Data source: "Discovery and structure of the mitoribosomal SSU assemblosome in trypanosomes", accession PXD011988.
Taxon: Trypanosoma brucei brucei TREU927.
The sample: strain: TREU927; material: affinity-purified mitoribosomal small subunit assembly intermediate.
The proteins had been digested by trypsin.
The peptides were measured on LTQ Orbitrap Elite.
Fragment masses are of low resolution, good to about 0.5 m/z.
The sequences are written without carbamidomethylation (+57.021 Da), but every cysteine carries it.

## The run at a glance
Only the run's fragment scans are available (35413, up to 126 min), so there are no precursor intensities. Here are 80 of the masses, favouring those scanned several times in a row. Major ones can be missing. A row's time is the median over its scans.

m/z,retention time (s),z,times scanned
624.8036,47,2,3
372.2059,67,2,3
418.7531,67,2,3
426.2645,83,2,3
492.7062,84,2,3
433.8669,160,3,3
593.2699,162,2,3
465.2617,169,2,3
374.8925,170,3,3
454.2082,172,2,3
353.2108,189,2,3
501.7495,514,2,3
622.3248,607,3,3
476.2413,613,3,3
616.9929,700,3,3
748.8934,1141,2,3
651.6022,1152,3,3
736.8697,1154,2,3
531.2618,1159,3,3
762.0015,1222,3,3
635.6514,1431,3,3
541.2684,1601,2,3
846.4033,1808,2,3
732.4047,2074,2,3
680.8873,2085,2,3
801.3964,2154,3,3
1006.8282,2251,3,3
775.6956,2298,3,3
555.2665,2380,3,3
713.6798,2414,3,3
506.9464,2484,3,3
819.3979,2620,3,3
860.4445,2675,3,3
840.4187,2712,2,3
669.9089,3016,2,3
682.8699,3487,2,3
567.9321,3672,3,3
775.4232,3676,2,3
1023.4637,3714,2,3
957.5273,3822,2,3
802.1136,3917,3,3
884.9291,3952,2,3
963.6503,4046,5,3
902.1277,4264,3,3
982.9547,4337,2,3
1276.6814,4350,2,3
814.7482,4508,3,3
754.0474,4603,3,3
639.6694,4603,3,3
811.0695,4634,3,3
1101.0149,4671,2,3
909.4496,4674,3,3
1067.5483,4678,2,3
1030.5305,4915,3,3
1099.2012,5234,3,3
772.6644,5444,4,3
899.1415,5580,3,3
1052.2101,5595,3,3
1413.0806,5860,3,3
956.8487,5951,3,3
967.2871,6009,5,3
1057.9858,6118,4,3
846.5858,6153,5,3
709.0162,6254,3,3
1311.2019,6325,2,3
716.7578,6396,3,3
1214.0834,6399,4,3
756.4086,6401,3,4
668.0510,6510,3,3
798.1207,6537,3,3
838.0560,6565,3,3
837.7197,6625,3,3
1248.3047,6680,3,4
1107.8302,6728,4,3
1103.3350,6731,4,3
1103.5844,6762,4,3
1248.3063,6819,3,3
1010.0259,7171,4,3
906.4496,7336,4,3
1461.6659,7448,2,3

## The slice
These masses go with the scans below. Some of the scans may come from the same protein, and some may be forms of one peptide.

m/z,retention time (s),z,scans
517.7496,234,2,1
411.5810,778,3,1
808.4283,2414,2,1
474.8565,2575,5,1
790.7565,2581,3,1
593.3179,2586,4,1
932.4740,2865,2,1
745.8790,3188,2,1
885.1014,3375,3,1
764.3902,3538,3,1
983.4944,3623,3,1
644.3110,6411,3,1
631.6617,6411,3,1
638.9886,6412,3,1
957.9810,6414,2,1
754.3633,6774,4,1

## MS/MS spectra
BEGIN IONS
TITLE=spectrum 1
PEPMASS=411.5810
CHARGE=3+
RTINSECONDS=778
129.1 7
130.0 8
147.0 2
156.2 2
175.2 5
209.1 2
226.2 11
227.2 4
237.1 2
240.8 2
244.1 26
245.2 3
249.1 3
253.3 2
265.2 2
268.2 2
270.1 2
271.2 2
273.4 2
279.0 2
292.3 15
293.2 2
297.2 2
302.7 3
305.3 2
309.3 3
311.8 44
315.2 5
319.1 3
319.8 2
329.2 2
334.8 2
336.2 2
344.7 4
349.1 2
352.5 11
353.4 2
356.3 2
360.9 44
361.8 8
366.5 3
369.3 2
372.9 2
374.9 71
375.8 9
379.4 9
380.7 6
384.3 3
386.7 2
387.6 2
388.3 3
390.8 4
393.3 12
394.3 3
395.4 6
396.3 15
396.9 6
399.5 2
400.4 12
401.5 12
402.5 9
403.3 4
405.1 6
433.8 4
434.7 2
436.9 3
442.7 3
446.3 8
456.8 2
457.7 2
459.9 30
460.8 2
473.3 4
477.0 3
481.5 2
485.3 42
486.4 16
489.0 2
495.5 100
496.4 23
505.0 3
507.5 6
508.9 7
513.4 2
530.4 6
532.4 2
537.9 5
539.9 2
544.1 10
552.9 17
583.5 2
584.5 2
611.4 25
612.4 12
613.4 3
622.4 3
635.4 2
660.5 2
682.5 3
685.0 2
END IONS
Candidates, best first: {"LRMPIHAVAPK": "99%"}
Protein: ATP synthase subunit beta, mitochondrial (Tb427.03.1380, Q9GPE9)
Explained peaks:
  226.2 y2-H2O
  244.1 y2
  270.1 b2
  311.8 y6++
  315.2 y3
  374.9 b6++
  396.3 y4-H2O
  401.5 b7-H2O++ or b3
  459.9 b8++
  485.3 y5
  486.4 y5 13C
  495.5 b9++
  544.1 b10++
  611.4 b5
  612.4 b5 13C
  622.4 y6

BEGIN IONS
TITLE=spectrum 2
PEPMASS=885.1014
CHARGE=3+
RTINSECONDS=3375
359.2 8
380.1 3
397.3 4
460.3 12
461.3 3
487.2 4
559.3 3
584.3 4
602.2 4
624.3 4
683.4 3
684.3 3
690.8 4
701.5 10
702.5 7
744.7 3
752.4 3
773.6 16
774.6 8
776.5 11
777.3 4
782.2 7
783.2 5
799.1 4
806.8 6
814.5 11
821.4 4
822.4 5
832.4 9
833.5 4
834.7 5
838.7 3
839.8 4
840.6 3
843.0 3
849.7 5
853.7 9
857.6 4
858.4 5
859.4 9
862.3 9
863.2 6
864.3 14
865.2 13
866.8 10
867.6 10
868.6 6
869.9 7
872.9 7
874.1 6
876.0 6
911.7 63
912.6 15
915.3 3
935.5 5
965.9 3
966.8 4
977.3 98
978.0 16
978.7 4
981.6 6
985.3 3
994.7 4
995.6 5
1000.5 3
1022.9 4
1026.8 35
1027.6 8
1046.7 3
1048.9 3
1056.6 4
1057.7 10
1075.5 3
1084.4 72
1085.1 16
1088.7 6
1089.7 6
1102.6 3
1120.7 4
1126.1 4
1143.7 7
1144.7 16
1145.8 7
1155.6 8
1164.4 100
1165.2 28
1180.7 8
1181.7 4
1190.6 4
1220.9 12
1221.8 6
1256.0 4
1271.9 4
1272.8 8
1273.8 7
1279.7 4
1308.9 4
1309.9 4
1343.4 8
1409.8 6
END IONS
Candidates, best first: {"AAALCDVMPISEVSEVKDESTFVR": "99%"}
Protein: Electron transfer flavoprotein subunit alpha (Tb11.02.5530, Q384Q2)
Explained peaks:
  701.5 b7
  814.5 b8-H2O or y21+++
  832.4 b8
  833.5 b8 13C
  853.7 y7
  911.7 y16++
  977.3 y17++
  981.6 y8
  1026.8 y18++
  1057.7 b20-H2O++
  1084.4 y19++
  1164.4 y20++
  1220.9 y21++

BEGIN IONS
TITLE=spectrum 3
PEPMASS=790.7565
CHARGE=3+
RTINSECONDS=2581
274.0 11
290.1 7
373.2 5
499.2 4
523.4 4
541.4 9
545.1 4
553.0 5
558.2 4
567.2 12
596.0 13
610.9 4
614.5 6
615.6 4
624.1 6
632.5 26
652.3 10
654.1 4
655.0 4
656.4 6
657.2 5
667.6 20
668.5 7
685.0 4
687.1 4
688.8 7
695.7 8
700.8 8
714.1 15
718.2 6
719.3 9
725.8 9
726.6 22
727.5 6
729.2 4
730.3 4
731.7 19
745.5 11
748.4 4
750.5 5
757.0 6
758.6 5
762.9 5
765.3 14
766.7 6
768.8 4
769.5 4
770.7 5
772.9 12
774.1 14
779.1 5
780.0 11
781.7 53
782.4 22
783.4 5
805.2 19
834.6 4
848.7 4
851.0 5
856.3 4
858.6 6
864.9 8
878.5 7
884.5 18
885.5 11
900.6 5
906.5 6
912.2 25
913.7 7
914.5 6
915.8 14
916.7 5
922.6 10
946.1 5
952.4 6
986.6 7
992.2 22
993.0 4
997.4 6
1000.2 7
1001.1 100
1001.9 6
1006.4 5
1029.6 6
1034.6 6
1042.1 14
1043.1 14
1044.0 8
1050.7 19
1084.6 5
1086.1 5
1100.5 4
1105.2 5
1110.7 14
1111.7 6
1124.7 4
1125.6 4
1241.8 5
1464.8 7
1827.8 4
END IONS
Candidates, best first: {"LGRDEPLTLEIVQHLDAHTGR": "90%"}
Protein: ATP synthase subunit beta, mitochondrial (Tb427.03.1380, Q9GPE9)
Explained peaks:
  541.4 y5
  567.2 y10++
  624.1 y11++
  656.4 y6
  714.1 b19+++
  769.5 y7
  781.7 b7
  900.6 y16++
  915.8 b16++
  1034.6 y9
  1100.5 y19++
  1124.7 b10
  1464.8 b13

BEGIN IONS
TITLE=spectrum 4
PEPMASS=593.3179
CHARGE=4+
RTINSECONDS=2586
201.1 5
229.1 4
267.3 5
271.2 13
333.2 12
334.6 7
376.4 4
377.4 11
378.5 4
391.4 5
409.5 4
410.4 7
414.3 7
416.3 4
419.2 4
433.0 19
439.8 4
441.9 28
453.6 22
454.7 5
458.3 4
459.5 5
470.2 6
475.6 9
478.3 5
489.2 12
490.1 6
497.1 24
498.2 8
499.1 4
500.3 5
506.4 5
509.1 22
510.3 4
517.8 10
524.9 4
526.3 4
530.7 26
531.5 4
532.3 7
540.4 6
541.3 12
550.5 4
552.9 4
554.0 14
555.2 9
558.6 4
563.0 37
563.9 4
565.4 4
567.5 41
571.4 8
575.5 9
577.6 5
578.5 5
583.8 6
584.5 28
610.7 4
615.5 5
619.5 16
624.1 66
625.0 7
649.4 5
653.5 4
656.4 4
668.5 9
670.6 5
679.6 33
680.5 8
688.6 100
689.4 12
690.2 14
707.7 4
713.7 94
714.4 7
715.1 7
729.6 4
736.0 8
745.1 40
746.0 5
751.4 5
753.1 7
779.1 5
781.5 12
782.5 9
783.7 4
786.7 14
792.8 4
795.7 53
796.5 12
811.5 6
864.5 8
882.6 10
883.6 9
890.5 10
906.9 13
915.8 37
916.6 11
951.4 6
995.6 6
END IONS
The same neutral mass as scan 3, in a different charge state and at about the same time. Recurring here: scan 3's b7, b16++, b19+++, y5, y6, y10++ and y11++.
Candidates, best first: {"LGRDEPLTLEIVQHLDAHTGR": "99%"}
Protein: ATP synthase subunit beta, mitochondrial (Tb427.03.1380, Q9GPE9)
Explained peaks:
  271.2 y5++
  333.2 y3
  441.9 b8++
  470.2 y4
  497.1 y13+++
  517.8 y9++
  541.3 y5
  554.0 b10-H2O++
  563.0 b10++
  567.5 y10++
  571.4 b5
  619.5 b11++
  624.1 y11++
  656.4 y6
  668.5 b6
  688.6 y12++
  713.7 b19+++
  745.1 y13++
  751.4 y7-H2O
  781.5 b7
  795.7 y14++
  864.5 b8-H2O
  882.6 b8
  915.8 b16++
  995.6 b9

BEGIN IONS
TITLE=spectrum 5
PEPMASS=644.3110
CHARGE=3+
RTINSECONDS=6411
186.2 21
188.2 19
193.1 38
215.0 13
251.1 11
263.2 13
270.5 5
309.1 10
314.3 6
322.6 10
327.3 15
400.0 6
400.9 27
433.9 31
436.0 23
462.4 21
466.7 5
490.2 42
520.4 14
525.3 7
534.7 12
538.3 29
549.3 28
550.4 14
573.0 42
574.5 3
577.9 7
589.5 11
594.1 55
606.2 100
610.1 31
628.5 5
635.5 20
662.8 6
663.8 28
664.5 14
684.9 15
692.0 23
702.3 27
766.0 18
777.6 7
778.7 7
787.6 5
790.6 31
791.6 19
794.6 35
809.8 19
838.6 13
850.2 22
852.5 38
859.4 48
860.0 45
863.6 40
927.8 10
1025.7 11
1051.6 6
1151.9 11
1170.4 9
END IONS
Candidates, best first: unidentified

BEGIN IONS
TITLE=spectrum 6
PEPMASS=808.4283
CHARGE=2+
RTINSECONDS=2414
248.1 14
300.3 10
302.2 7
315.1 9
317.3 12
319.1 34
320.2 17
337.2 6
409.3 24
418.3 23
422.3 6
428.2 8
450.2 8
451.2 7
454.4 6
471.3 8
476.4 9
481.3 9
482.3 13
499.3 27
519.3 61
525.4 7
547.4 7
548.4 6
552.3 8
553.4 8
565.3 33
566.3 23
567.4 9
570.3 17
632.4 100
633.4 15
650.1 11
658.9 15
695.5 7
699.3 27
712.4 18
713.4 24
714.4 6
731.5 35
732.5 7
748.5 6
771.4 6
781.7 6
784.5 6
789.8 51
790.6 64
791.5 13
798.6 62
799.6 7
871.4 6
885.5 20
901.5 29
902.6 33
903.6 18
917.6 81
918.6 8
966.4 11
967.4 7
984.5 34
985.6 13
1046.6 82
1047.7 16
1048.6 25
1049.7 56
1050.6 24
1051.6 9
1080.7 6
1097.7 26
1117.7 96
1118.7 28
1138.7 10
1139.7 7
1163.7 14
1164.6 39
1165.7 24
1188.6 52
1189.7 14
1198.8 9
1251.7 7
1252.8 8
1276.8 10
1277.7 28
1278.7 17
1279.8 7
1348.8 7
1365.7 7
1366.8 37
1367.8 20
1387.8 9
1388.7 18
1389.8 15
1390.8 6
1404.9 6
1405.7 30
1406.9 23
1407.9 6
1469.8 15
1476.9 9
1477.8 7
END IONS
Candidates, best first: {"LADQAAEDAVLTTGIK": "99%"}
Protein: ATP synthase subunit beta, mitochondrial (Tb427.03.1380, Q9GPE9)
Explained peaks:
  300.3 b3 or y3-NH3
  317.3 y3
  418.3 y4
  428.2 b4
  471.3 a5
  481.3 b5-H2O
  482.3 b5-NH3
  499.3 b5
  519.3 y5
  552.3 b6-H2O
  570.3 b6
  632.4 y6
  633.4 y6 13C
  658.9 y13++
  699.3 b7
  731.5 y7
  732.5 y7 13C
  784.5 y8-H2O
  885.5 b9
  917.6 y9
  918.6 y9 13C
  966.4 b10-H2O
  984.5 b10
  985.6 b10 13C
  1046.6 y10
  1047.7 y10 13C
  1080.7 b11-NH3
  1097.7 b11
  1117.7 y11
  1118.7 y11 13C
  1188.6 y12
  1189.7 y12 13C
  1469.8 b15

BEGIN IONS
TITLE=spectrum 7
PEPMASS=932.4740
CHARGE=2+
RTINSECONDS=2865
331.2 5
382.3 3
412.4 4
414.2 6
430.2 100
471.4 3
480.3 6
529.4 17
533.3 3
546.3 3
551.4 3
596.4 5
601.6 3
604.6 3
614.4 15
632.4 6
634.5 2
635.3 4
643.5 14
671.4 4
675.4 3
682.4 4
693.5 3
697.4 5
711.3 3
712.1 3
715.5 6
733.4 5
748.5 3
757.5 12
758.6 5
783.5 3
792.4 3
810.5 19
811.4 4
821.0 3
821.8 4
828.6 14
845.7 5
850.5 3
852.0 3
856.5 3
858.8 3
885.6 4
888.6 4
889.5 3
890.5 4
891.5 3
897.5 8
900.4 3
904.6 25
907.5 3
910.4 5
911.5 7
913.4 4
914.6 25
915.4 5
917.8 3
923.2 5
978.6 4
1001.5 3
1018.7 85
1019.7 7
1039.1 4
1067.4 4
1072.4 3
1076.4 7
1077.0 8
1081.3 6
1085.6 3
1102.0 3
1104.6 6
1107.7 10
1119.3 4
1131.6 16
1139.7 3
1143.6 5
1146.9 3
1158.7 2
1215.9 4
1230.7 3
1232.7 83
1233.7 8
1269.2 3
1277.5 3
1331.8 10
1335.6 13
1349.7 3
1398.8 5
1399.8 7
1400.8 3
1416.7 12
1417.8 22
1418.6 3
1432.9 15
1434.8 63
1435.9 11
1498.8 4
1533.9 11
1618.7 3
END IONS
Candidates, best first: {"CGITTVTINFNNVPSAR": "99%"}
Protein: Uncharacterized protein (Tb11.03.0725, Q387L0)
Explained peaks:
  331.2 b3
  412.4 y4-H2O
  414.2 b4-H2O
  430.2 y4
  529.4 y5
  533.3 b5
  614.4 b6-H2O
  632.4 b6
  643.5 y6
  715.5 b7-H2O
  733.4 b7
  757.5 y7
  758.6 y7 13C
  828.6 b8-H2O
  904.6 y8
  1018.7 y9
  1019.7 y9 13C
  1107.7 b10
  1131.6 y10
  1232.7 y11
  1233.7 y11 13C
  1331.8 y12
  1335.6 b12
  1416.7 b13-H2O
  1417.8 b13-NH3
  1418.6 b13-NH3 13C
  1432.9 y13
  1434.8 b13
  1435.9 b13 13C
  1533.9 y14

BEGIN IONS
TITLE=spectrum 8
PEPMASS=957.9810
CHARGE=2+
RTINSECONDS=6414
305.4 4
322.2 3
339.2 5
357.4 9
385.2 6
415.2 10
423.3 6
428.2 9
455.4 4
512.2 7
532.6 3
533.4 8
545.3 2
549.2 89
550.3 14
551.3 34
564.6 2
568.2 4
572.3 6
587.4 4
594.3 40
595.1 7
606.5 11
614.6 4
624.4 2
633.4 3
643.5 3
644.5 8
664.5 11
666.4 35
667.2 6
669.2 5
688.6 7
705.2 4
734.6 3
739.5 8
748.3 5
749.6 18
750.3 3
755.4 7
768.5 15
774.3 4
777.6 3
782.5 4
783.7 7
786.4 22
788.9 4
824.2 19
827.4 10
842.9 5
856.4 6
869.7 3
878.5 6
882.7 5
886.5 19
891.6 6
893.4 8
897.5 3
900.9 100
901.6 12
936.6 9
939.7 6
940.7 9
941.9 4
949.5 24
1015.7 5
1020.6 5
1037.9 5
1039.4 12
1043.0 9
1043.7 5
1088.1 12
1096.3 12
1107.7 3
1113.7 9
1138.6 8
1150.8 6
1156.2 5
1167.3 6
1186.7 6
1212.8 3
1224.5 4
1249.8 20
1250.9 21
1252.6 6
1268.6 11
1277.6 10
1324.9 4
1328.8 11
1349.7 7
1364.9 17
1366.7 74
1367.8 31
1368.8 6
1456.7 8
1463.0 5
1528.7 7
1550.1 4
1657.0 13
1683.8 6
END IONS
Candidates, best first: {"DVEGQDVLLFIDNIFR with a sodium ion in place of a proton (+21.982 Da); the site is not settled": "90%"}
Protein: ATP synthase subunit beta, mitochondrial (Tb427.03.1380, Q9GPE9)
Explained peaks:
  305.4 y2-NH3
  322.2 y2
  423.3 b4
  533.4 b5-H2O
  549.2 y4
  550.3 y4 13C
  551.3 b5
  664.5 y5
  666.4 b6
  667.2 b6 13C
  748.3 b7-NH3
  777.6 y6
  878.5 b8
  1020.6 y8-NH3
  1138.6 b10
  1150.8 y9
  1249.8 y10
  1349.7 b12-NH3
  1364.9 y11
  1366.7 b12
  1367.8 b12 13C
  1550.1 y13

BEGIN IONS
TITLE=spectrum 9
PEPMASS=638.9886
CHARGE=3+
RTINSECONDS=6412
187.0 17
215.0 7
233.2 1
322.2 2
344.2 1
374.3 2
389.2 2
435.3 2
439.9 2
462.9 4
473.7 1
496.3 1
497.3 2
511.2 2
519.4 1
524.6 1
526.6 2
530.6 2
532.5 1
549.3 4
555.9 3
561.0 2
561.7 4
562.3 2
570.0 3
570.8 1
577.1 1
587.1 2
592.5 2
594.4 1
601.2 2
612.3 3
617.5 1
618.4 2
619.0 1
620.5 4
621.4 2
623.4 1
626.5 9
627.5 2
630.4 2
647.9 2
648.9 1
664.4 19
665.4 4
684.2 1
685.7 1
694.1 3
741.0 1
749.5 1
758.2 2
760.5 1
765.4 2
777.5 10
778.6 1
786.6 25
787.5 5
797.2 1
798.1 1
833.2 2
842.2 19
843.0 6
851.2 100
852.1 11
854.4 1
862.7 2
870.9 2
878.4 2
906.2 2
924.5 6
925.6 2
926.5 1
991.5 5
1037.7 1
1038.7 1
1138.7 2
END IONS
Same neutral mass as scan 8, in a different charge state and at about the same time. A modification may sit on another residue here, which would move the fragments between the two sites. Shared peaks include scan 8's b8, y2, y4, y5 and y6.
Candidates, best first: {"DVEGQDVLLFIDNIFR with a sodium ion in place of a proton (+21.982 Da) (unlocalised)": "90%"}
Protein: ATP synthase subunit beta, mitochondrial (Tb427.03.1380, Q9GPE9)
Explained peaks:
  187.0 a2
  215.0 b2
  322.2 y2
  462.9 y7++
  549.3 y4
  570.0 b10++
  626.5 b11++
  664.4 y5
  665.4 y5 13C
  694.1 y11++
  758.2 y12++
  777.5 y6
  778.6 y6 13C
  786.6 y13++
  842.2 y14-H2O++
  851.2 y14++
  878.4 b8
  924.5 y7
  925.6 y7 13C
  991.5 b9

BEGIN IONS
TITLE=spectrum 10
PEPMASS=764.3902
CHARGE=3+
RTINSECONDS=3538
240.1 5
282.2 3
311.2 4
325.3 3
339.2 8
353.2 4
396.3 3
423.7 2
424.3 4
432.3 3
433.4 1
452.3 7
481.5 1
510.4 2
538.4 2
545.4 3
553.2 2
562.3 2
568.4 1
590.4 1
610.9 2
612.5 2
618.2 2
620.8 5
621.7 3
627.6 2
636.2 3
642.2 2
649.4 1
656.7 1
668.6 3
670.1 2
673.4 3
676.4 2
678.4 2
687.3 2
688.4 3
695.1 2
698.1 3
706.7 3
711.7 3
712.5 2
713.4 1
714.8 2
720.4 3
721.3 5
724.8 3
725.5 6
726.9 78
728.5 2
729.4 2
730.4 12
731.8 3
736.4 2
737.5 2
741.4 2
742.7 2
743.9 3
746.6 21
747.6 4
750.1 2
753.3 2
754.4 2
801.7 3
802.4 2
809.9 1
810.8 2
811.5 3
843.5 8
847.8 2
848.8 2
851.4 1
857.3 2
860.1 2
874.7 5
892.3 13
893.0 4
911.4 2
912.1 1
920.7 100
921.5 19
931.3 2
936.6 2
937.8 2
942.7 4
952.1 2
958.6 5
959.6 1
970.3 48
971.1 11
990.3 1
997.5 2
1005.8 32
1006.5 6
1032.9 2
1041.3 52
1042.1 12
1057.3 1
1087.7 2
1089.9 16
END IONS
Candidates, best first: {"IPAAVGYQPTLAEDLGQLQER and a sodium ion in place of a proton (+21.982 Da), position not fixed by the fragments": "90%"}
Protein: ATP synthase subunit beta, mitochondrial (Tb427.03.1380, Q9GPE9)
Explained peaks:
  282.2 b3
  353.2 b4
  432.3 y3
  452.3 b5
  545.4 y4
  673.4 y5
  724.8 b14++
  730.4 y6
  746.6 y13++
  843.5 y7
  892.3 y15++
  920.7 y16++
  958.6 y8
  959.6 y8 13C
  970.3 y17++
  1005.8 y18++
  1041.3 y19++
  1089.9 y20++

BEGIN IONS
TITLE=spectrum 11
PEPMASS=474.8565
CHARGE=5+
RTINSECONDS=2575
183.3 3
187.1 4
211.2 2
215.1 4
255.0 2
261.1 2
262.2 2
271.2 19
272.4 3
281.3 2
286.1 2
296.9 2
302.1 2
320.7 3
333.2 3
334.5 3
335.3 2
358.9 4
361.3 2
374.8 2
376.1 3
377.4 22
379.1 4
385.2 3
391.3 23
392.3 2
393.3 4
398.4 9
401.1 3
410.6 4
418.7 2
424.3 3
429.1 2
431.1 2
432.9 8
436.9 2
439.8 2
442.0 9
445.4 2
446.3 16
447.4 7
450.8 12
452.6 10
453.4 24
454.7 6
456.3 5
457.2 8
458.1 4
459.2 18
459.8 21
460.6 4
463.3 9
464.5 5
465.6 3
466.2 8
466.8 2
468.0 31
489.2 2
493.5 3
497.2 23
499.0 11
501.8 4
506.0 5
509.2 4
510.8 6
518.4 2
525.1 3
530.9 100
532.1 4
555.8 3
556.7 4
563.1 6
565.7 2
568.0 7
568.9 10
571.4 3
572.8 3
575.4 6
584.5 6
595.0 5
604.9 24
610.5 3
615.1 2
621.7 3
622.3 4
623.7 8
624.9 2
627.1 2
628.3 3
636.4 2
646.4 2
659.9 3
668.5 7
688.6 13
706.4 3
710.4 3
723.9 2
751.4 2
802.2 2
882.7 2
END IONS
The same neutral mass as scan 4, in a different charge state and at about the same time. Shared peaks include scan 4's b5, y3, y5++, y11++, y12++ and y13+++.
Candidates, best first: {"LGRDEPLTLEIVQHLDAHTGR": "95%"}
Protein: ATP synthase subunit beta, mitochondrial (Tb427.03.1380, Q9GPE9)
Explained peaks:
  271.2 y5++
  333.2 y3
  391.3 b7++
  442.0 b8++ or b4
  497.2 y13+++
  530.9 y14+++
  571.4 b5
  623.7 y11++
  688.6 y12++

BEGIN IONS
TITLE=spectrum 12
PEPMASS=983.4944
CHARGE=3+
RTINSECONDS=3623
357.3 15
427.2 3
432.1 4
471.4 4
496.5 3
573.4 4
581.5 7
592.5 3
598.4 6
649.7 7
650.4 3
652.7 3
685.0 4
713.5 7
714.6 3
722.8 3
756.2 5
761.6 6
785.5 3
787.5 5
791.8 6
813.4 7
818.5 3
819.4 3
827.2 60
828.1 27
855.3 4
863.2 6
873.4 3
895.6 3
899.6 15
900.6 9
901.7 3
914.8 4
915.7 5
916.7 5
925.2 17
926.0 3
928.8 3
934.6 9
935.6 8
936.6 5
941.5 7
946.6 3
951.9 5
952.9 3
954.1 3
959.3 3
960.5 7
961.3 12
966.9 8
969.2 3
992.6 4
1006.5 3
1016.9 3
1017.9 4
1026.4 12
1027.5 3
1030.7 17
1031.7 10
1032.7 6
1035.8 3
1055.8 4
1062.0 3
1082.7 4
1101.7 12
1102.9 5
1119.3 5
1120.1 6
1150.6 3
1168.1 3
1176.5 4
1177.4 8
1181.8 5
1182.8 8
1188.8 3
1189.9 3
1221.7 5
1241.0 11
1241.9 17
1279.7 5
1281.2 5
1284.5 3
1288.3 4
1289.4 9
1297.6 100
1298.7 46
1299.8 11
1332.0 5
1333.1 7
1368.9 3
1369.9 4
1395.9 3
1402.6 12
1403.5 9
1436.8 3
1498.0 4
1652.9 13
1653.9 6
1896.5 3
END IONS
Candidates, best first: not identified

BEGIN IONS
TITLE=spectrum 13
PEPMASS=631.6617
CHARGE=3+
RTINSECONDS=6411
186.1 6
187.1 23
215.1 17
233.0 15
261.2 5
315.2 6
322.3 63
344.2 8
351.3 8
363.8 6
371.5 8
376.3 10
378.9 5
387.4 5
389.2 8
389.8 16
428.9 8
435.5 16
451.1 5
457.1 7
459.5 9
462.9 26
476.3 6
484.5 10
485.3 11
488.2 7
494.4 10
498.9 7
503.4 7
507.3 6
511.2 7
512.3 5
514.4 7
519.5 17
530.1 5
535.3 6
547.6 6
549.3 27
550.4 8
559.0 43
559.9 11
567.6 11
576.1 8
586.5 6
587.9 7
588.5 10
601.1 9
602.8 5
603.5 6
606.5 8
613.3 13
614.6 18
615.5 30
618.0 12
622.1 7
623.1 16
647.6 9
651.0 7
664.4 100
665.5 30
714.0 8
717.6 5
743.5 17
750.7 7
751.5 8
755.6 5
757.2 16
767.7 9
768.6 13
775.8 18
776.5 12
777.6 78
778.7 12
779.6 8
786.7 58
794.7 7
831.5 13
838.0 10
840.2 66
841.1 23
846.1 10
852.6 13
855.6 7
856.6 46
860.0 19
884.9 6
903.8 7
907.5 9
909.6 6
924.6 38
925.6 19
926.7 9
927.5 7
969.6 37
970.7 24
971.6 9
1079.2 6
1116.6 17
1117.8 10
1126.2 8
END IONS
Against scan 9, this peptide measures about 21.98 Da lighter. The peaks in common include scan 9's b2, y2, y4, y5, y6, y7 and y7++. Moved by the same mass, divided by the ion's charge: that scan's b8 to 856.6, b9 to 969.6, b10++ to 559.0, b11++ to 615.5, y13++ to 775.8.
Candidates, best first: {"DVEGQDVLLFIDNIFR": "99%"}
Protein: ATP synthase subunit beta, mitochondrial (Tb427.03.1380, Q9GPE9)
Explained peaks:
  187.1 a2
  215.1 b2
  322.3 y2
  344.2 b3
  428.9 b8++
  435.5 y3
  462.9 y7++
  485.3 b9++
  519.5 y8++
  549.3 y4
  550.4 y4 13C
  559.0 b10++
  576.1 y9++
  606.5 b11-H2O++
  615.5 b11++
  664.4 y5
  665.5 y5 13C
  743.5 b7
  775.8 y13++
  777.6 y6
  778.7 y6 13C
  786.7 b14++
  840.2 y14++
  856.6 b8
  860.0 b15++
  907.5 y7-NH3
  924.6 y7
  925.6 y7 13C
  969.6 b9
  970.7 b9 13C
  1116.6 b10

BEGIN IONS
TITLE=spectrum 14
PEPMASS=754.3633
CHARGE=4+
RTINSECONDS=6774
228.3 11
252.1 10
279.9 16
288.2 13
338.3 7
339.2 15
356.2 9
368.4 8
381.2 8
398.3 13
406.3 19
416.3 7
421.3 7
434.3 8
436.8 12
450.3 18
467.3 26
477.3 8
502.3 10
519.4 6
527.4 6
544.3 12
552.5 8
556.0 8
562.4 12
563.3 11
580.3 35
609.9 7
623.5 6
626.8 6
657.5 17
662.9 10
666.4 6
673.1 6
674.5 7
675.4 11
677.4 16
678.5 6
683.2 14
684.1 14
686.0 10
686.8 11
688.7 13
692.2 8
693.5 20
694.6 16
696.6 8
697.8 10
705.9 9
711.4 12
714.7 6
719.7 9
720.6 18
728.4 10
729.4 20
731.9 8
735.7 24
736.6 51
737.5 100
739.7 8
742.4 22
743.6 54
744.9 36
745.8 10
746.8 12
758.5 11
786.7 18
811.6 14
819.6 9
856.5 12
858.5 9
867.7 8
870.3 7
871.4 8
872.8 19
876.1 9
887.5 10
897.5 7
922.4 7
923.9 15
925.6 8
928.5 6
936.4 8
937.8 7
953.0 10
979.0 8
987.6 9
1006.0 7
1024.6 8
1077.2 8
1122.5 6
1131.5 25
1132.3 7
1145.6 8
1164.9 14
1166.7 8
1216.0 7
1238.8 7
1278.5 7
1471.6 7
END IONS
Candidates, best first: unassigned

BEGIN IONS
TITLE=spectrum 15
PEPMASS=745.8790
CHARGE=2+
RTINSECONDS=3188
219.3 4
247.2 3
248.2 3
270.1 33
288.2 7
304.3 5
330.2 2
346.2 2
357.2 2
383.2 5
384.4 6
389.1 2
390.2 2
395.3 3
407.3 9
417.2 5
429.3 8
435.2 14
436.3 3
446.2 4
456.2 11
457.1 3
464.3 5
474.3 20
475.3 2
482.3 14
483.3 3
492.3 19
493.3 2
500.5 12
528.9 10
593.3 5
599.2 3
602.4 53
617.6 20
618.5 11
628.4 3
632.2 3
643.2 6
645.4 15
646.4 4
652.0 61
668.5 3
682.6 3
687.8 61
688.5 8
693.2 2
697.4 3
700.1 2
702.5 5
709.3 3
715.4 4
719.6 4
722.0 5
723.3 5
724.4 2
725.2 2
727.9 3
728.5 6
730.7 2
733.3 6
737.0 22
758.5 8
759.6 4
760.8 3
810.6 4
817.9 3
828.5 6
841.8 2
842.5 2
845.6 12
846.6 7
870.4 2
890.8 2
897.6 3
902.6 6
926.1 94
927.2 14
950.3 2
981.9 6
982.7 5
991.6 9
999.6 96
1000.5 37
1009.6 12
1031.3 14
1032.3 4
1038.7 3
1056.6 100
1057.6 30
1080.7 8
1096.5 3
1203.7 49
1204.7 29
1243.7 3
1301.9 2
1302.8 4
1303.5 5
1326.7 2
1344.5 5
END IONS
Candidates, best first: {"STVFGPGSLYSFTK": "99%"}
Protein: Uncharacterized protein (Tb11.03.0725, Q387L0)
Explained peaks:
  248.2 y2
  270.1 b3-H2O
  288.2 b3
  395.3 y3
  407.3 a4
  417.2 b4-H2O
  435.2 b4
  436.3 b4 13C
  474.3 b5-H2O
  475.3 b5-H2O 13C
  482.3 y4
  483.3 y4 13C
  492.3 b5
  493.3 b5 13C
  500.5 y9++
  528.9 y10++
  602.4 y11++
  645.4 y5
  646.4 b7
  652.0 y12++
  702.5 y13++
  715.4 b8-H2O
  733.3 b8
  737.0 precursor-H2O++
  758.5 y6
  759.6 y6 13C
  845.6 y7
  902.6 y8
  991.6 b10-H2O
  999.6 y9
  1000.5 y9 13C
  1009.6 b10
  1056.6 y10
  1057.6 y10 13C
  1096.5 b11
  1203.7 y11
  1204.7 y11 13C
  1243.7 b12
  1302.8 y12
  1326.7 b13-H2O

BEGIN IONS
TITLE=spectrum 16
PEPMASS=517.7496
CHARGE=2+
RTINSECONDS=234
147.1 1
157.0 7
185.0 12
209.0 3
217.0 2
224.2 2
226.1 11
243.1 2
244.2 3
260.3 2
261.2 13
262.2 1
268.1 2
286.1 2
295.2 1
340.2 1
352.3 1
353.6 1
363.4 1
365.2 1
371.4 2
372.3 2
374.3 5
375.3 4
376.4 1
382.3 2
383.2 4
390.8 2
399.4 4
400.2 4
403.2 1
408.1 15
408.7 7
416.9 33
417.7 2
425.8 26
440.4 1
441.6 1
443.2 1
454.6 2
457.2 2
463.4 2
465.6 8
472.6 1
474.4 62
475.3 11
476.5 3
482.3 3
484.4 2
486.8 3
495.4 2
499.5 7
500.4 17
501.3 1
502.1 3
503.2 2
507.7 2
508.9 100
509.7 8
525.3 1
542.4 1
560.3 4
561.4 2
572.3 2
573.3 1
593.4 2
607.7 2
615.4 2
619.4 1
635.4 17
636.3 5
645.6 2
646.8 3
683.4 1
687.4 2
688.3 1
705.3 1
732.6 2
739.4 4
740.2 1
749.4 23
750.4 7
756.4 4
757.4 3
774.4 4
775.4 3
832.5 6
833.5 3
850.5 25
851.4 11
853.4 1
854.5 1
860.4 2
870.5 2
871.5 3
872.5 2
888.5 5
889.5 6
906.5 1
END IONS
Candidates, best first: {"SPTNCTLNK": "99%"}
Protein: Uncharacterized protein (Tb11.03.0725, Q387L0)
Explained peaks:
  157.0 a2
  185.0 b2
  244.2 y2-NH3
  261.2 y2
  374.3 y3
  382.3 b4-H2O
  383.2 b4-NH3
  400.2 b4
  416.9 y7-H2O++
  425.8 y7++
  474.4 y8++
  475.3 y4
  476.5 y4 13C
  508.9 precursor-H2O++
  560.3 b5
  561.4 b5 13C
  635.4 y5
  636.3 y5 13C
  749.4 y6
  750.4 y6 13C
  756.4 b7-H2O
  774.4 b7
  832.5 y7-H2O
  850.5 y7
  851.4 y7 13C
  871.5 b8-NH3
  872.5 b8-NH3 13C
  888.5 b8

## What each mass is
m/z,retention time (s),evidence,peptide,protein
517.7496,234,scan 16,SPTNCTLNK,Uncharacterized protein (Q387L0)
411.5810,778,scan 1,LRMPIHAVAPK,Tb427.03.1380
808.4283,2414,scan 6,LADQAAEDAVLTTGIK,Tb427.03.1380
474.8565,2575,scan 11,LGRDEPLTLEIVQHLDAHTGR,Tb427.03.1380
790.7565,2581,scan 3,LGRDEPLTLEIVQHLDAHTGR,Tb427.03.1380
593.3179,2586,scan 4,LGRDEPLTLEIVQHLDAHTGR,Tb427.03.1380
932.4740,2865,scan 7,CGITTVTINFNNVPSAR,Uncharacterized protein (Q387L0)
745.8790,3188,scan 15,STVFGPGSLYSFTK,Uncharacterized protein (Q387L0)
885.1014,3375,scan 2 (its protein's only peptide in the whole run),AAALCDVMPISEVSEVKDESTFVR,Electron transfer flavoprotein subunit alpha (Q384Q2) (rests on one peptide)
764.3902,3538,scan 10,"IPAAVGYQPTLAEDLGQLQER and a sodium ion in place of a proton (+21.982 Da), position not fixed by the fragments",Tb427.03.1380
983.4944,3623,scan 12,unlabelled,-
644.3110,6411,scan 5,unlabelled,-
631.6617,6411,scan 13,DVEGQDVLLFIDNIFR,Tb427.03.1380
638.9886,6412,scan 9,"DVEGQDVLLFIDNIFR, carrying a sodium ion in place of a proton (+21.982 Da) at an undetermined site",Tb427.03.1380
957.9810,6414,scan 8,"DVEGQDVLLFIDNIFR plus a sodium ion in place of a proton (+21.982 Da), site not determined",Tb427.03.1380
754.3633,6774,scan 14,unlabelled,-

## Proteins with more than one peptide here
- Scans 1, 3, 4, 6, 8, 9, 10, 11 and 13: 5 peptides of ATP synthase subunit beta, mitochondrial (Tb427.03.1380, Q9GPE9). These scans cover residues 66-86, 139-165, 271-286 and 301-321 of its 519 residues.
- Scans 7, 15 and 16: 3 peptides of Uncharacterized protein (Tb11.03.0725, Q387L0). These scans cover residues 4-17, 24-32 and 62-78 of its 123 residues.